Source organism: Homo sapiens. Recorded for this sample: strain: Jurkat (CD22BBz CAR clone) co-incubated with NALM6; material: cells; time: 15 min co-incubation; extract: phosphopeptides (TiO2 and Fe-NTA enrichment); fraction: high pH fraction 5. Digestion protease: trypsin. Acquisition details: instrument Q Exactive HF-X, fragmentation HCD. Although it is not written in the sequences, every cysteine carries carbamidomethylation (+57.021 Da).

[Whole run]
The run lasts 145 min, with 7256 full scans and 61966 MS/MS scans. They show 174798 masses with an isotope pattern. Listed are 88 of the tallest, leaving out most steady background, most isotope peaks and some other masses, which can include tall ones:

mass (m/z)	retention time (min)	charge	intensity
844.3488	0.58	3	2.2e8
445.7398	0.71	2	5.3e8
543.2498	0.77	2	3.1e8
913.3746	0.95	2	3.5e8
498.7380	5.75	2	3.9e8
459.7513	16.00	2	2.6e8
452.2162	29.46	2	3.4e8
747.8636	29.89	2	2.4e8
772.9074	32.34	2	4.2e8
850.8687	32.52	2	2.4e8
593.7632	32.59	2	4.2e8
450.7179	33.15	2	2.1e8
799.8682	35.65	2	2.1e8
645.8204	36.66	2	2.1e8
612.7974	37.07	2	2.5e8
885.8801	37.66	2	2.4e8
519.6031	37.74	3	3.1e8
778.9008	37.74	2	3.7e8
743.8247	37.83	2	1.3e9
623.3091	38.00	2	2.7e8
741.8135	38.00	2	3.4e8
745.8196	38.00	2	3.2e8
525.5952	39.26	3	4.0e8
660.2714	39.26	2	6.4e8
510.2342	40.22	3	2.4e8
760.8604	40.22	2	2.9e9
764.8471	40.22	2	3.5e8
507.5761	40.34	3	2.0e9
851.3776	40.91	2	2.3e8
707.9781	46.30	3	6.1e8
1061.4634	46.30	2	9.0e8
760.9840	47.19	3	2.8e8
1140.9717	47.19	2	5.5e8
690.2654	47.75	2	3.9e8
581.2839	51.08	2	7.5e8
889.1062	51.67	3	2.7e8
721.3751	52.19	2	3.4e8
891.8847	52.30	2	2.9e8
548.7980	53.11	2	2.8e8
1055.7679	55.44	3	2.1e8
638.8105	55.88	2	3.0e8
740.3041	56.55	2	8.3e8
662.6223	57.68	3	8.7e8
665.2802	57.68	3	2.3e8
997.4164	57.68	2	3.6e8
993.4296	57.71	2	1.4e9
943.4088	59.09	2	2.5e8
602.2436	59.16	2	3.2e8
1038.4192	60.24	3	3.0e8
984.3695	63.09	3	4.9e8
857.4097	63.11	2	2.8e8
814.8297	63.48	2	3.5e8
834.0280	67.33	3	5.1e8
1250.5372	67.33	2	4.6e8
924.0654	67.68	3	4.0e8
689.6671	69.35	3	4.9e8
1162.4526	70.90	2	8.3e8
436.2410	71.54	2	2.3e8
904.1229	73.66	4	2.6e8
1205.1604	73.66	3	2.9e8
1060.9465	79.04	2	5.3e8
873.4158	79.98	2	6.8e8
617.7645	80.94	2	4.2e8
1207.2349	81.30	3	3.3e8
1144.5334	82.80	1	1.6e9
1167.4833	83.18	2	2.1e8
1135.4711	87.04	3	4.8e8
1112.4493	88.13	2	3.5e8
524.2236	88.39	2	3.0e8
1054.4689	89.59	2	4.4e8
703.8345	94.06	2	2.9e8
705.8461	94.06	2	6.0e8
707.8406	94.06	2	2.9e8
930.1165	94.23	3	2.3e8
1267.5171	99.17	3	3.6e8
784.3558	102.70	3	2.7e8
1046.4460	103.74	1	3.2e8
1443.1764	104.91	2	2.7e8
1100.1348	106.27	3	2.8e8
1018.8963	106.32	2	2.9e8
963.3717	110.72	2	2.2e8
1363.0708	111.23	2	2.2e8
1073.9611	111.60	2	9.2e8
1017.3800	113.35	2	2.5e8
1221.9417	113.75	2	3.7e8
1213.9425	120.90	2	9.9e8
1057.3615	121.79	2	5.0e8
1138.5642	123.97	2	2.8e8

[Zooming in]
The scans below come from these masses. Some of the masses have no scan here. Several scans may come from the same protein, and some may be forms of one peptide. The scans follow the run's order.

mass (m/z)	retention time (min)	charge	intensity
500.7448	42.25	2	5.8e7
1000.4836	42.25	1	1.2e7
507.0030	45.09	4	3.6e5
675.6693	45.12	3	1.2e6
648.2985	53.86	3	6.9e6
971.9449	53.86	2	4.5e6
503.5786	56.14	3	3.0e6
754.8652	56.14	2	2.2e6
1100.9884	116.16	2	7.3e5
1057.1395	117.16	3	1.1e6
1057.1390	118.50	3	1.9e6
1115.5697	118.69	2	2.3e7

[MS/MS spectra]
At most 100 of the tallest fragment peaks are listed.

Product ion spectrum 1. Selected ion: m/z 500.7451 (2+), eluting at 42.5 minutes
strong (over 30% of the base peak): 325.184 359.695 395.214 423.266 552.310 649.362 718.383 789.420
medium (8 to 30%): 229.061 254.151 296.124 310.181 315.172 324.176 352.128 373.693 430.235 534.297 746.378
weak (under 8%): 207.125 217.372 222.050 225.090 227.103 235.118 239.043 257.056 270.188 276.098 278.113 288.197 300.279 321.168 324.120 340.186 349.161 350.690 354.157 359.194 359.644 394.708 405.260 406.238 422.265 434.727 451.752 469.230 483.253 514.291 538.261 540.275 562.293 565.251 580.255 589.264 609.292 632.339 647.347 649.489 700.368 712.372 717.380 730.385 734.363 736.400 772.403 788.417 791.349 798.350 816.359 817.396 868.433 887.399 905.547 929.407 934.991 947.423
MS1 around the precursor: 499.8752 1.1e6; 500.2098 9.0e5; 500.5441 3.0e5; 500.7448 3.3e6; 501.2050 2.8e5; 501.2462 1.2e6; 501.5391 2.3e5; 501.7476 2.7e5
Assignments:
649.362 → y5+
359.695 → y6-H3PO4++
718.383 → y6-H3PO4+
789.420 → y7-H3PO4+
325.184 → y5++
423.266 → y3+
395.214 → y7-H3PO4++
552.310 → y4+
254.151 → b3-H3PO4+
352.128 → b3+
310.181 → y2+
534.297 → y4-H2O+
816.359 → y6+
887.399 → y7+
227.103 → internal PE
798.350 → y6-H2O+
632.339 → y5-NH3+
451.752 → precursor-H3PO4++
239.043 → internal AS[Phospho]
406.238 → y3-NH3+
469.230 → internal PELE
405.260 → y3-H2O+
340.186 → internal PEL
Best hit: LAS[Phospho]PELER[Label:13C(6)] - near certain
From: Transcription factor JunD (JUND, P17535) (or a close relative)

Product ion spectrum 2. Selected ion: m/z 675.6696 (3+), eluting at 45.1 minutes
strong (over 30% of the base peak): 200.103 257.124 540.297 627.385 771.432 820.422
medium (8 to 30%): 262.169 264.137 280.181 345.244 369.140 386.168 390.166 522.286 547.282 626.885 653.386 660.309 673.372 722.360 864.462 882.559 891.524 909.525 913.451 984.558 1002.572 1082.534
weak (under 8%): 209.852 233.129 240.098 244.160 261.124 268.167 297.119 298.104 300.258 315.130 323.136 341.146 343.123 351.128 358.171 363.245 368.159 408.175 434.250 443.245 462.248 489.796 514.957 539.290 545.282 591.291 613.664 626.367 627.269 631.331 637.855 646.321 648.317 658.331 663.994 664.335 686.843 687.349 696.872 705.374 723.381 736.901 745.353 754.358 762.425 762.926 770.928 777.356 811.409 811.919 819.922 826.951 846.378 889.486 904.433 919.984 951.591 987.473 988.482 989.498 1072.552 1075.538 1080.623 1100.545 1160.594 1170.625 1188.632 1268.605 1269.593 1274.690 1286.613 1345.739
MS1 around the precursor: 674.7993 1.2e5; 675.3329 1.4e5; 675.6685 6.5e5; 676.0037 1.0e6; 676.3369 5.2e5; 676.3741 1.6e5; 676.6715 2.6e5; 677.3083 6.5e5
Assignments:
540.297 → y4+
200.103 → b2+
771.432 → y14-H3PO4++
820.422 → y14++
257.124 → b3+
864.462 → y16-H3PO4++
722.360 → y12++
913.451 → y16++
882.559 → y7+
390.166 → internal PYE
280.181 → y2+
673.372 → y12-H3PO4++
262.169 → y2-H2O+
386.168 → b4+
369.140 → b4-NH3+
653.386 → y5+
522.286 → y4-H2O+
261.124 → internal PY
687.349 → y11++ 13C
686.843 → y11++
240.098 → b3-NH3+
233.129 → internal PY-CO
358.171 → a4+
811.919 → y14-H2O++ 13C
591.291 → internal PVAGHE
658.331 → y10++
637.855 → y11-H3PO4++
1274.690 → y11-H3PO4+
1345.739 → y12-H3PO4+
315.130 → internal QGE
268.167 → internal PVA
443.245 → y3+
297.119 → internal QGE-H2O
368.159 → b4-H2O+
1080.623 → y9-H3PO4+
462.248 → internal PVAGH
811.409 → y14-H2O++
1160.594 → y9-H2O+
Best hit: AQGEPVAGHES[Phospho]PK[Label:2H(4)]IPYEK[Label:2H(4)] - near certain
From: Protein transport protein Sec31A (SEC31A, O94979)

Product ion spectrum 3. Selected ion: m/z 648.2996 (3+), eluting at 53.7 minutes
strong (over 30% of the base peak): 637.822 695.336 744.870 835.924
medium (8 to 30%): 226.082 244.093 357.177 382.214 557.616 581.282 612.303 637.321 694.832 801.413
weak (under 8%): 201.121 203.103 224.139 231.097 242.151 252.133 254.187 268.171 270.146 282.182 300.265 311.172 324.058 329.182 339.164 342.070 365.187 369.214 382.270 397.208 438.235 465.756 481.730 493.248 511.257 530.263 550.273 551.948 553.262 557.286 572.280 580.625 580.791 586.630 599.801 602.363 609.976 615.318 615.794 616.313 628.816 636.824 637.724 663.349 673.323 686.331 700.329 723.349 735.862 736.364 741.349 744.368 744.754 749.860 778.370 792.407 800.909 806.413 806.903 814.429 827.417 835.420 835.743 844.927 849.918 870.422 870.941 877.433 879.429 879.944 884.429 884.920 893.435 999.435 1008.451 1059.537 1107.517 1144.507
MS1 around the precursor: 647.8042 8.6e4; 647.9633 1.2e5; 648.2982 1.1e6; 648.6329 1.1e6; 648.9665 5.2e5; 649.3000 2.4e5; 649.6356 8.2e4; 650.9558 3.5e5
Assignments:
637.822 → y11++
695.336 → y12++
744.870 → y13++
835.924 → y15-H3PO4++
801.413 → y14++
382.214 → y4+
581.282 → y10++
357.177 → b4-H3PO4+
244.093 → b3-H3PO4+
612.303 → y6+
511.257 → y5+
741.349 → y7+
884.920 → y15++
628.816 → y11-H2O++
686.331 → y12-H2O++
736.364 → y13-NH3++
999.435 → y9+
342.070 → b3+
735.862 → y13-H2O++
365.187 → y4-NH3+
231.097 → internal ET
493.248 → y5-H2O+
572.280 → y10-H2O++
324.058 → b3-H2O+
268.171 → y2+
792.407 → y14-H2O++
203.103 → internal ET-CO
Best hit: SSS[Phospho]LVDIR[Label:13C(6)]EEETEGGSR[Label:13C(6)] - very likely
From: Alsin (ALS2, Q96Q42)

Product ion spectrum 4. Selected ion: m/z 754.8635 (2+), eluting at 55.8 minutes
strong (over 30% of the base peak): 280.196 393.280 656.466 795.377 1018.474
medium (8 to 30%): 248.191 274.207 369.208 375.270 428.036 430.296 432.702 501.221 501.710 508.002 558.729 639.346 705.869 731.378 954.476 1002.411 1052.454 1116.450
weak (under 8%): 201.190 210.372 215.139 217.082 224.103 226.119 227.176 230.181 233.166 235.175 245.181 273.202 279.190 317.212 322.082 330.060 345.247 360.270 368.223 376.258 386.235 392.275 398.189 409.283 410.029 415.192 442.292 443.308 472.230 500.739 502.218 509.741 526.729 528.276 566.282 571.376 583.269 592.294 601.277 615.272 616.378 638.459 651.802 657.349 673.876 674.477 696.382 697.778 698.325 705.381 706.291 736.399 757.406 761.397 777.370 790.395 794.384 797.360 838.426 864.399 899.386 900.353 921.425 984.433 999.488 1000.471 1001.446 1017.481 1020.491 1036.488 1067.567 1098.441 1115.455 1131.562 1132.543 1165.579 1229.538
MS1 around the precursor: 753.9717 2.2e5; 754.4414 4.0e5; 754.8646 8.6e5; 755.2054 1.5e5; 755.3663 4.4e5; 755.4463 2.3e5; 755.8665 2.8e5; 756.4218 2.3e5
Assignments:
795.377 → y7+
1018.474 → y10-H3PO4+
280.196 → b2+
393.280 → b3+
1116.450 → y10+
558.729 → y10++
432.702 → y8-H3PO4++
731.378 → y7-CH4SO+
1052.454 → y10-CH4SO+
375.270 → b3-H2O+
615.272 → y11++
509.741 → y10-H3PO4++
616.378 → b6-H3PO4+
322.082 → internal PGS[Phospho]
526.729 → y10-CH4SO++
698.325 → y6+
398.189 → y7++
1131.562 → y11-H3PO4+
566.282 → y11-H3PO4++
921.425 → y9-H3PO4+
794.384 → b7-NH3+
472.230 → y4+
601.277 → y5+
864.399 → y8-H3PO4+
1098.441 → y10-H2O+
1229.538 → y11+
583.269 → y11-CH4SO++
777.370 → y7-H2O+
Best hit: FK[Label:2H(4)]IPGS[Phospho]PPESM[Oxidation]GR[Label:13C(6)] - near certain
From: Rab GDP dissociation inhibitor beta (GDI2, P50395)

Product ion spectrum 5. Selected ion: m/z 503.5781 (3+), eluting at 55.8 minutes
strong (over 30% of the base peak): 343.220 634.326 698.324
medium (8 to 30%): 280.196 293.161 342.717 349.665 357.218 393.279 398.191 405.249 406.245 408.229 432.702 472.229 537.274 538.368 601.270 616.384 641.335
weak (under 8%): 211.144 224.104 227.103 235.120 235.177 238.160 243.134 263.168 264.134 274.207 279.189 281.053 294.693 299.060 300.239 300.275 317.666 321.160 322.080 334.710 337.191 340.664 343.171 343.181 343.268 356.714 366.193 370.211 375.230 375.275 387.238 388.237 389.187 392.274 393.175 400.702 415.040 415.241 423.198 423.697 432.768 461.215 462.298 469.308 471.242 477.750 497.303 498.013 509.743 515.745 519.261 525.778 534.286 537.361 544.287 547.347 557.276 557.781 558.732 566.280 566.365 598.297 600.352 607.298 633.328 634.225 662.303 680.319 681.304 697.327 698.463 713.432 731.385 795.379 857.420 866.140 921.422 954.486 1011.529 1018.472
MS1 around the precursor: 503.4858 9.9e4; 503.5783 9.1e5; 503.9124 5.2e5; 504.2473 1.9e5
Same neutral mass as scan 4, in a different charge state and at about the same time. Shared peaks include scan 4's b2+, b3+, y4+, y5+, y6+, y7+, y7++ and y10++.
Assignments:
698.324 → y6+
634.326 → y6-CH4SO+
432.702 → y8-H3PO4++
280.196 → b2+
472.229 → y4+
601.270 → y5+
357.218 → b7-H3PO4++
393.279 → b3+
537.274 → y5-CH4SO+
408.229 → y4-CH4SO+
398.191 → y7++
349.665 → y6++
566.280 → y11-H3PO4++
519.261 → b9++
680.319 → y6-H2O+
509.743 → y10-H3PO4++
697.327 → b6-NH3+
461.215 → y9-H3PO4++
795.379 → y7+
1018.472 → y10-H3PO4+
366.193 → y7-CH4SO++
322.080 → internal PGS[Phospho]
263.168 → b2-NH3+
558.732 → y10++
681.304 → y6-NH3+
227.103 → internal PE
713.432 → b7-H3PO4+
238.160 → y2+
317.666 → y6-CH4SO++
211.144 → internal IP
921.422 → y9-H3PO4+
389.187 → y7-H2O++
340.664 → y6-H2O++
Best hit: FK[Label:2H(4)]IPGS[Phospho]PPESM[Oxidation]GR[Label:13C(6)] - near certain
From: Rab GDP dissociation inhibitor beta (GDI2, P50395)

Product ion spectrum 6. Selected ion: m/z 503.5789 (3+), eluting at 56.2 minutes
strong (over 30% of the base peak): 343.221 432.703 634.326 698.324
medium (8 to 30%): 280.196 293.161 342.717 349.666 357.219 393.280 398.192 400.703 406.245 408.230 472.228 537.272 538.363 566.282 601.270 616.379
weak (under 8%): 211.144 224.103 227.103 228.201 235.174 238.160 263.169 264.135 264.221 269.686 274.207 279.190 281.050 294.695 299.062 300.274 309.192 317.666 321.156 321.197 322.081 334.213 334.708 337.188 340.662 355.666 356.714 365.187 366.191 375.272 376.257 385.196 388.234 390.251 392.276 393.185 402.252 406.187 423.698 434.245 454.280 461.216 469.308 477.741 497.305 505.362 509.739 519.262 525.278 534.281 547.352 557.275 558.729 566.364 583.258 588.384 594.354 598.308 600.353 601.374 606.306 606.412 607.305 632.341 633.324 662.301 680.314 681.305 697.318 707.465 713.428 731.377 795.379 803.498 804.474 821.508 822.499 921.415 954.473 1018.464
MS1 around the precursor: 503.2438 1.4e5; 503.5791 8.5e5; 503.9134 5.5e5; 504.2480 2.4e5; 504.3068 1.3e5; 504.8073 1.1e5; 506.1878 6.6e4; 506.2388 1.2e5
Same precursor as scan 5 and at about the same time. The peaks in common include scan 5's y2+, y4+, y5+, y6+, y6++, y7+, y7++ and y10++.
Assignments:
698.324 → y6+
634.326 → y6-CH4SO+
432.703 → y8-H3PO4++
280.196 → b2+
601.270 → y5+
472.228 → y4+
393.280 → b3+
537.272 → y5-CH4SO+
408.230 → y4-CH4SO+
616.379 → b6-H3PO4+
357.219 → b7-H3PO4++
398.192 → y7++
349.666 → y6++
566.282 → y11-H3PO4++
680.314 → y6-H2O+
509.739 → y10-H3PO4++
375.272 → b3-H2O+
795.379 → y7+
583.258 → y5-H2O+
366.191 → y7-CH4SO++
1018.464 → y10-H3PO4+
322.081 → internal PGS[Phospho]
238.160 → y2+
547.352 → b5+
263.169 → b2-NH3+
921.415 → y9-H3PO4+
558.729 → y10++
385.196 → y3+
713.428 → b7-H3PO4+
731.377 → y7-CH4SO+
461.216 → y9-H3PO4++
227.103 → internal PE
632.341 → y12-H3PO4++
321.197 → y3-CH4SO+
211.144 → internal IP
376.257 → b3-NH3+
317.666 → y6-CH4SO++
340.662 → y6-H2O++
Best hit: FK[Label:2H(4)]IPGS[Phospho]PPESM[Oxidation]GR[Label:13C(6)] - near certain
From: Rab GDP dissociation inhibitor beta (GDI2, P50395)

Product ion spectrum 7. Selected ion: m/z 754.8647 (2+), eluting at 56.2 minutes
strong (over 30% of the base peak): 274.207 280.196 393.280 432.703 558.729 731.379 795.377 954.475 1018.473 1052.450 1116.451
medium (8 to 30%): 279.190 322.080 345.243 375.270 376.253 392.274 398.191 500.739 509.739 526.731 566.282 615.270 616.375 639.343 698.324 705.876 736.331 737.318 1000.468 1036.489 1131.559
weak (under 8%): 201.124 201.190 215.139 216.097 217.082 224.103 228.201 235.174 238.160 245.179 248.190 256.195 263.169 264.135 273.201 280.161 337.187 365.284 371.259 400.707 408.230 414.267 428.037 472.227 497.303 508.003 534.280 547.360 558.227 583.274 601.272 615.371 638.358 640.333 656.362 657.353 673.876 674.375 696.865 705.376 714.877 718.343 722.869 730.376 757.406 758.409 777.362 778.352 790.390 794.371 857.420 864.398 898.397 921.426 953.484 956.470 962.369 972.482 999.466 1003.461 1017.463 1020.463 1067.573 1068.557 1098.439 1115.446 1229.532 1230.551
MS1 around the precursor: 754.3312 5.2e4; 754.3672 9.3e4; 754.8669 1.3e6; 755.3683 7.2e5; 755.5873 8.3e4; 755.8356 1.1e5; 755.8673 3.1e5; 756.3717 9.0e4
The same neutral mass as scan 6, in a different charge state and at about the same time. Recurring here: that scan's b5+, y2+, y4+, y5+, y6+, y7+, y7++ and y10++.
Assignments:
795.377 → y7+
1018.473 → y10-H3PO4+
393.280 → b3+
280.196 → b2+
1116.451 → y10+
558.729 → y10++
731.379 → y7-CH4SO+
432.703 → y8-H3PO4++
1052.450 → y10-CH4SO+
375.270 → b3-H2O+
705.876 → precursor-H3PO4++
322.080 → internal PGS[Phospho]
509.739 → y10-H3PO4++
566.282 → y11-H3PO4++
616.375 → b6-H3PO4+
615.270 → y11++
698.324 → y6+
398.191 → y7++
376.253 → b3-NH3+
526.731 → y10-CH4SO++
1131.559 → y11-H3PO4+
921.426 → y9-H3PO4+
1229.532 → y11+
472.227 → y4+
601.272 → y5+
864.398 → y8-H3PO4+
1098.439 → y10-H2O+
794.371 → b7-NH3+
722.869 → precursor-CH4SO++
583.274 → y11-CH4SO++
777.362 → y7-H2O+
365.284 → a3+
217.082 → internal ES
558.227 → internal PPESM[Oxidation]
238.160 → y2+
408.230 → y4-CH4SO+
962.369 → y8+
778.352 → y7-NH3+
547.360 → b5+
263.169 → b2-NH3+
Best hit: FK[Label:2H(4)]IPGS[Phospho]PPESM[Oxidation]GR[Label:13C(6)] - near certain
From: Rab GDP dissociation inhibitor beta (GDI2, P50395)

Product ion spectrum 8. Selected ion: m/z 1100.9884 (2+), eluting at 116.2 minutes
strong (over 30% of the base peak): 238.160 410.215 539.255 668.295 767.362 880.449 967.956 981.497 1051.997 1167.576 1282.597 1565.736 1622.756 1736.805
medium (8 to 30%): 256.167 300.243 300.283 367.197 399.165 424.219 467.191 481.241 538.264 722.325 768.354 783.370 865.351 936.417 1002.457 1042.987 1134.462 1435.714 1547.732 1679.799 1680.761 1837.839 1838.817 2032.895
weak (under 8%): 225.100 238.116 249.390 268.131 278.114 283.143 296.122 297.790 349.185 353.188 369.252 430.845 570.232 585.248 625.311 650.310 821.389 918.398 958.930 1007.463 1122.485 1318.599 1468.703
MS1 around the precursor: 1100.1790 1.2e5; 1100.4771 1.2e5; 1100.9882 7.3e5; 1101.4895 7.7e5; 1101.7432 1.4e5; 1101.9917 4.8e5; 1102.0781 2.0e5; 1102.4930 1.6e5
Assignments:
668.295 → y6+
1167.576 → y10+
767.362 → y7+
1565.736 → y13+
981.497 → y9+
238.160 → y2+
1051.997 → precursor-H3PO4++
1282.597 → y11+
880.449 → y8+
1736.805 → y16+
1622.756 → y14+
539.255 → y5+
967.956 → y18++
410.215 → y4+
1837.839 → y17+
1679.799 → y15+
538.264 → b7-H3PO4+
936.417 → b10-H3PO4+
481.241 → b6-H3PO4+
783.370 → y13++
399.165 → internal PWD
1435.714 → b14-H3PO4+
1547.732 → y13-H2O+
367.197 → b4-H3PO4+
1002.457 → y19-H3PO4++
424.219 → b5-H3PO4+
1468.703 → y12+
353.188 → y3+
1122.485 → b11-H3PO4+
821.389 → b9-H3PO4+
585.248 → internal PWDW
Best hit: VS[Phospho]PTGGGPWDWTLVEEGDGR[Label:13C(6)] - near certain
From: AP-5 complex subunit beta-1 (AP5B1, Q2VPB7)

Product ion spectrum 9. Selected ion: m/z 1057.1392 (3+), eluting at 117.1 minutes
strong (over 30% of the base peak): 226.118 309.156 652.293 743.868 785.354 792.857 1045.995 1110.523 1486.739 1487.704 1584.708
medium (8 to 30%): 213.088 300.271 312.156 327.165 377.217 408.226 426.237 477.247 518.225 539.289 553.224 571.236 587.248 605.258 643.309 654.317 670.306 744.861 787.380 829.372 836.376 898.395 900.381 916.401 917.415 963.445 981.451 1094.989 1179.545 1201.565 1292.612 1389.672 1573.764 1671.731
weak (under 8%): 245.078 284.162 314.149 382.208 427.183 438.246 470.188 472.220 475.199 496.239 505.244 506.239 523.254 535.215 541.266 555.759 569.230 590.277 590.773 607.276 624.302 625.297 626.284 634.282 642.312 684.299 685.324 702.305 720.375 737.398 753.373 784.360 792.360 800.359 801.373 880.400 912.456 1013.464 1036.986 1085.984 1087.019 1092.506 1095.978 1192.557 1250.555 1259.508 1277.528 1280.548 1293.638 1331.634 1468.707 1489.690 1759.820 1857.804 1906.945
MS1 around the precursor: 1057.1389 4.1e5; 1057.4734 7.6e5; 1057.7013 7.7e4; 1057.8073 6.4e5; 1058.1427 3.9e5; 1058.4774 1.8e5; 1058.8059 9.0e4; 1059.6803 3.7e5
Assignments:
792.857 → y13++
1110.523 → y9+
743.868 → y13-H3PO4++
309.156 → internal PQT-H2O
652.293 → b6-H2O+
1486.739 → y13-H3PO4+
1584.708 → y13+
226.118 → internal PQ
1045.995 → y19-H3PO4++
785.354 → y6+
553.224 → b5-H2O+
900.381 → y7+
670.306 → b6+
539.289 → y4+
1094.989 → y19++
1389.672 → y12-H3PO4+
1201.565 → y22-H3PO4++
605.258 → internal PSFGES
327.165 → internal PQT
518.225 → internal PSFGE
981.451 → b9+
312.156 → internal VPD
1179.545 → y10-H3PO4+
571.236 → b5+
654.317 → y5+
1573.764 → y14-H3PO4+
1292.612 → y11-H3PO4+
963.445 → b9-H2O+
213.088 → internal PD
836.376 → y14++
787.380 → y14-H3PO4++
426.237 → internal PQTV
1671.731 → y14+
643.309 → internal PDVPSF
1250.555 → y22++
1277.528 → y10+
475.199 → internal PPLS[Phospho]
1759.820 → y16-H3PO4+
1857.804 → y16+
1085.984 → y19-H2O++
470.188 → b4+
1259.508 → y10-H2O+
245.078 → b2+
1013.464 → y8+
438.246 → y3+
555.759 → y9++
496.239 → internal PDVPS
1092.506 → y9-H2O+
590.277 → y10-H3PO4++
642.312 → a6+
284.162 → internal VPS
Best hit: DEPQTVPDVPSFGESPPLS[Phospho]PIDMDTQER[Label:13C(6)] - near certain
From: Transcription factor JunD (JUND, P17535)

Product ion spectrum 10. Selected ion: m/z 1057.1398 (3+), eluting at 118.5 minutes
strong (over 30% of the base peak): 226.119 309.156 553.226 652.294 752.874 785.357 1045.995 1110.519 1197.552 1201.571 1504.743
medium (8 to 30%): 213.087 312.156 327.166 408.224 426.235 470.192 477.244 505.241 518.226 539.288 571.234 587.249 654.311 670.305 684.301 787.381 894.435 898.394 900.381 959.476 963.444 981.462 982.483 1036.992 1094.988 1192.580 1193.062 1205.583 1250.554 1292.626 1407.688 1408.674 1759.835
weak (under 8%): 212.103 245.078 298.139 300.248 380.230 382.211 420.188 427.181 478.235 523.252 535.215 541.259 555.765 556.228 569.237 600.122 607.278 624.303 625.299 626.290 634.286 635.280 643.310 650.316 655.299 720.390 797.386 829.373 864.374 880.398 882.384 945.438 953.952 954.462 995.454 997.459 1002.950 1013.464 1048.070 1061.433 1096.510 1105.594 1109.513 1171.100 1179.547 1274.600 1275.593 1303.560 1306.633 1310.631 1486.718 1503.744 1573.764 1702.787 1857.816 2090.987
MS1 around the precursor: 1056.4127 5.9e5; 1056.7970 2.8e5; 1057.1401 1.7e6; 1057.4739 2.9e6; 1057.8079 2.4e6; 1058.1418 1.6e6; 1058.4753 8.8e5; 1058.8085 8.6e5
The same precursor as scan 9. A modification may sit on another residue here, which would move the fragments between the two sites. The peaks in common include that scan's y6+, y7+, y8+, y9+, y9++, y16+, y19++ and y22++.
Assignments:
1110.519 → y9+
1504.743 → y13+
1045.995 → y19-H3PO4++
1197.552 → y10+
309.156 → internal PQT-H2O
652.294 → b6-H2O+
1201.571 → y22-H3PO4++
752.874 → y13++
226.119 → internal PQ
553.226 → b5-H2O+
785.357 → y6+
900.381 → y7+
1094.988 → y19++
1407.688 → y12+
539.288 → y4+
670.305 → b6+
981.462 → b9+
327.166 → internal PQT
654.311 → y5+
1250.554 → y22++
571.234 → b5+
312.156 → internal VPD
1759.835 → y16-H3PO4+
963.444 → b9-H2O+
426.235 → internal PQTV
213.087 → internal PD
1292.626 → y11-H2O+
518.226 → internal PSFGE
787.381 → y14-H3PO4++
470.192 → b4+
1310.631 → y11+
555.765 → y9++
1573.764 → y14-H3PO4+
1702.787 → y15-H3PO4+
1013.464 → y8+
954.462 → y17-H3PO4++ 13C
1486.718 → y13-H2O+
245.078 → b2+
643.310 → internal PDVPSF
995.454 → y8-H2O+
1857.816 → y16+
882.384 → b8+
997.459 → y18-H3PO4++
864.374 → b8-H2O+
2090.987 → y19-H3PO4+
1179.547 → y10-H2O+
953.952 → y17-H3PO4++
1002.950 → y17++
Best hit: DEPQTVPDVPSFGES[Phospho]PPLSPIDMDTQER[Label:13C(6)] - near certain
From: Transcription factor JunD (JUND, P17535)

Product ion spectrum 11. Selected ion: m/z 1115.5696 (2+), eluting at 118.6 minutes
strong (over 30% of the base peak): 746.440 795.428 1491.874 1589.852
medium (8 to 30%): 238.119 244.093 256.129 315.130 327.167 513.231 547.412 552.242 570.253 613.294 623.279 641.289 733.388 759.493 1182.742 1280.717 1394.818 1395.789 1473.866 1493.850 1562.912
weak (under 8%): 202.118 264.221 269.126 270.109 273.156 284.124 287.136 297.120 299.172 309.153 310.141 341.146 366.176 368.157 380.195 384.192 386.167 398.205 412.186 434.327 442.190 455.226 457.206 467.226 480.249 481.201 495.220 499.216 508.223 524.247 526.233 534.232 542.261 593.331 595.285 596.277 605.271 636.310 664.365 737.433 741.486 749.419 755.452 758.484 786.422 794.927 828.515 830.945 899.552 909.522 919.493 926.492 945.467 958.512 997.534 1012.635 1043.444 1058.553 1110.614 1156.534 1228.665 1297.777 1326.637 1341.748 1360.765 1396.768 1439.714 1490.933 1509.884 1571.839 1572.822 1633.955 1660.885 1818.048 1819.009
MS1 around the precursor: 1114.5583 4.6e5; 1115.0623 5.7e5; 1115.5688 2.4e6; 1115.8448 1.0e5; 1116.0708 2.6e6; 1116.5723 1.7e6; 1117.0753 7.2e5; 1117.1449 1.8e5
Assignments:
1491.874 → y15-H3PO4+
1589.852 → y15+
795.428 → y15++
746.440 → y15-H3PO4++
327.167 → internal APSA
759.493 → y7+
641.289 → b8+
256.129 → internal APS
623.279 → b8-H2O+
570.253 → b7+
1280.717 → y12+
552.242 → b7-H2O+
613.294 → a8+
1562.912 → y16-H3PO4+
244.093 → b3+
1394.818 → y14-H3PO4+
238.119 → internal APS-H2O
547.412 → y5+
1182.742 → y12-H3PO4+
315.130 → b4+
909.522 → y19-H3PO4++
899.552 → y9-H3PO4+
434.327 → y4+
1571.839 → y15-H2O+
593.331 → internal PPDGLL
958.512 → y19++
997.534 → y9+
341.146 → internal DGAP
287.136 → a4+
481.201 → b6-H2O+
499.216 → b6+
926.492 → y8+
1297.777 → y13-H3PO4+
1012.635 → y10-H3PO4+
828.515 → y8-H3PO4+
542.261 → a7+
1660.885 → y16+
412.186 → b5+
1572.822 → y15-NH3+
310.141 → internal PPD
264.221 → y2+
1110.614 → y10+
480.249 → internal PPDGL
1818.048 → y19-H3PO4+
741.486 → y7-H2O+
1633.955 → y17-H3PO4+
270.109 → internal PDG
786.422 → y15-H2O++
830.945 → y16++
297.120 → b4-H2O+
Best hit: ADGAPSAAPPDGLLAS[Phospho]PDLGLLK[Label:2H(4)] - near certain
From: Transcription factor JunD (JUND, P17535)

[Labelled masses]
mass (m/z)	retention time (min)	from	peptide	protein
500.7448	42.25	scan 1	LAS[Phospho]PELER[Label:13C(6)]	JUND (or a close relative)
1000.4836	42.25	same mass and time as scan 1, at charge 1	LAS[Phospho]PELER[Label:13C(6)]	JUND (or a close relative)
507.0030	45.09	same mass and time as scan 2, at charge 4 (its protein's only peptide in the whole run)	AQGEPVAGHES[Phospho]PK[Label:2H(4)]IPYEK[Label:2H(4)]	SEC31A (rests on one peptide)
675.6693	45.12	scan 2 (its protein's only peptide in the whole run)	AQGEPVAGHES[Phospho]PK[Label:2H(4)]IPYEK[Label:2H(4)]	SEC31A (rests on one peptide)
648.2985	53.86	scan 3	SSS[Phospho]LVDIR[Label:13C(6)]EEETEGGSR[Label:13C(6)]	ALS2
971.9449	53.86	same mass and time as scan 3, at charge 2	SSS[Phospho]LVDIR[Label:13C(6)]EEETEGGSR[Label:13C(6)]	ALS2
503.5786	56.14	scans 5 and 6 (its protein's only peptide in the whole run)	FK[Label:2H(4)]IPGS[Phospho]PPESM[Oxidation]GR[Label:13C(6)]	GDI2 (rests on one peptide)
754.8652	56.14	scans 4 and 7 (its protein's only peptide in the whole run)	FK[Label:2H(4)]IPGS[Phospho]PPESM[Oxidation]GR[Label:13C(6)]	GDI2 (rests on one peptide)
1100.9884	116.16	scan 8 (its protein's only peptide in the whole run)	VS[Phospho]PTGGGPWDWTLVEEGDGR[Label:13C(6)]	AP5B1 (rests on one peptide)
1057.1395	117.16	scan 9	DEPQTVPDVPSFGESPPLS[Phospho]PIDMDTQER[Label:13C(6)]	JUND
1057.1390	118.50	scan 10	DEPQTVPDVPSFGES[Phospho]PPLSPIDMDTQER[Label:13C(6)]	JUND
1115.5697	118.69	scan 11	ADGAPSAAPPDGLLAS[Phospho]PDLGLLK[Label:2H(4)]	JUND

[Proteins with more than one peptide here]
- Scans 1, 9, 10 and 11: 3 peptides of Transcription factor JunD (JUND, P17535). These scans cover residues 75-105 and 241-268 of its 347 residues. 1 of the peptides could also come from a close relative.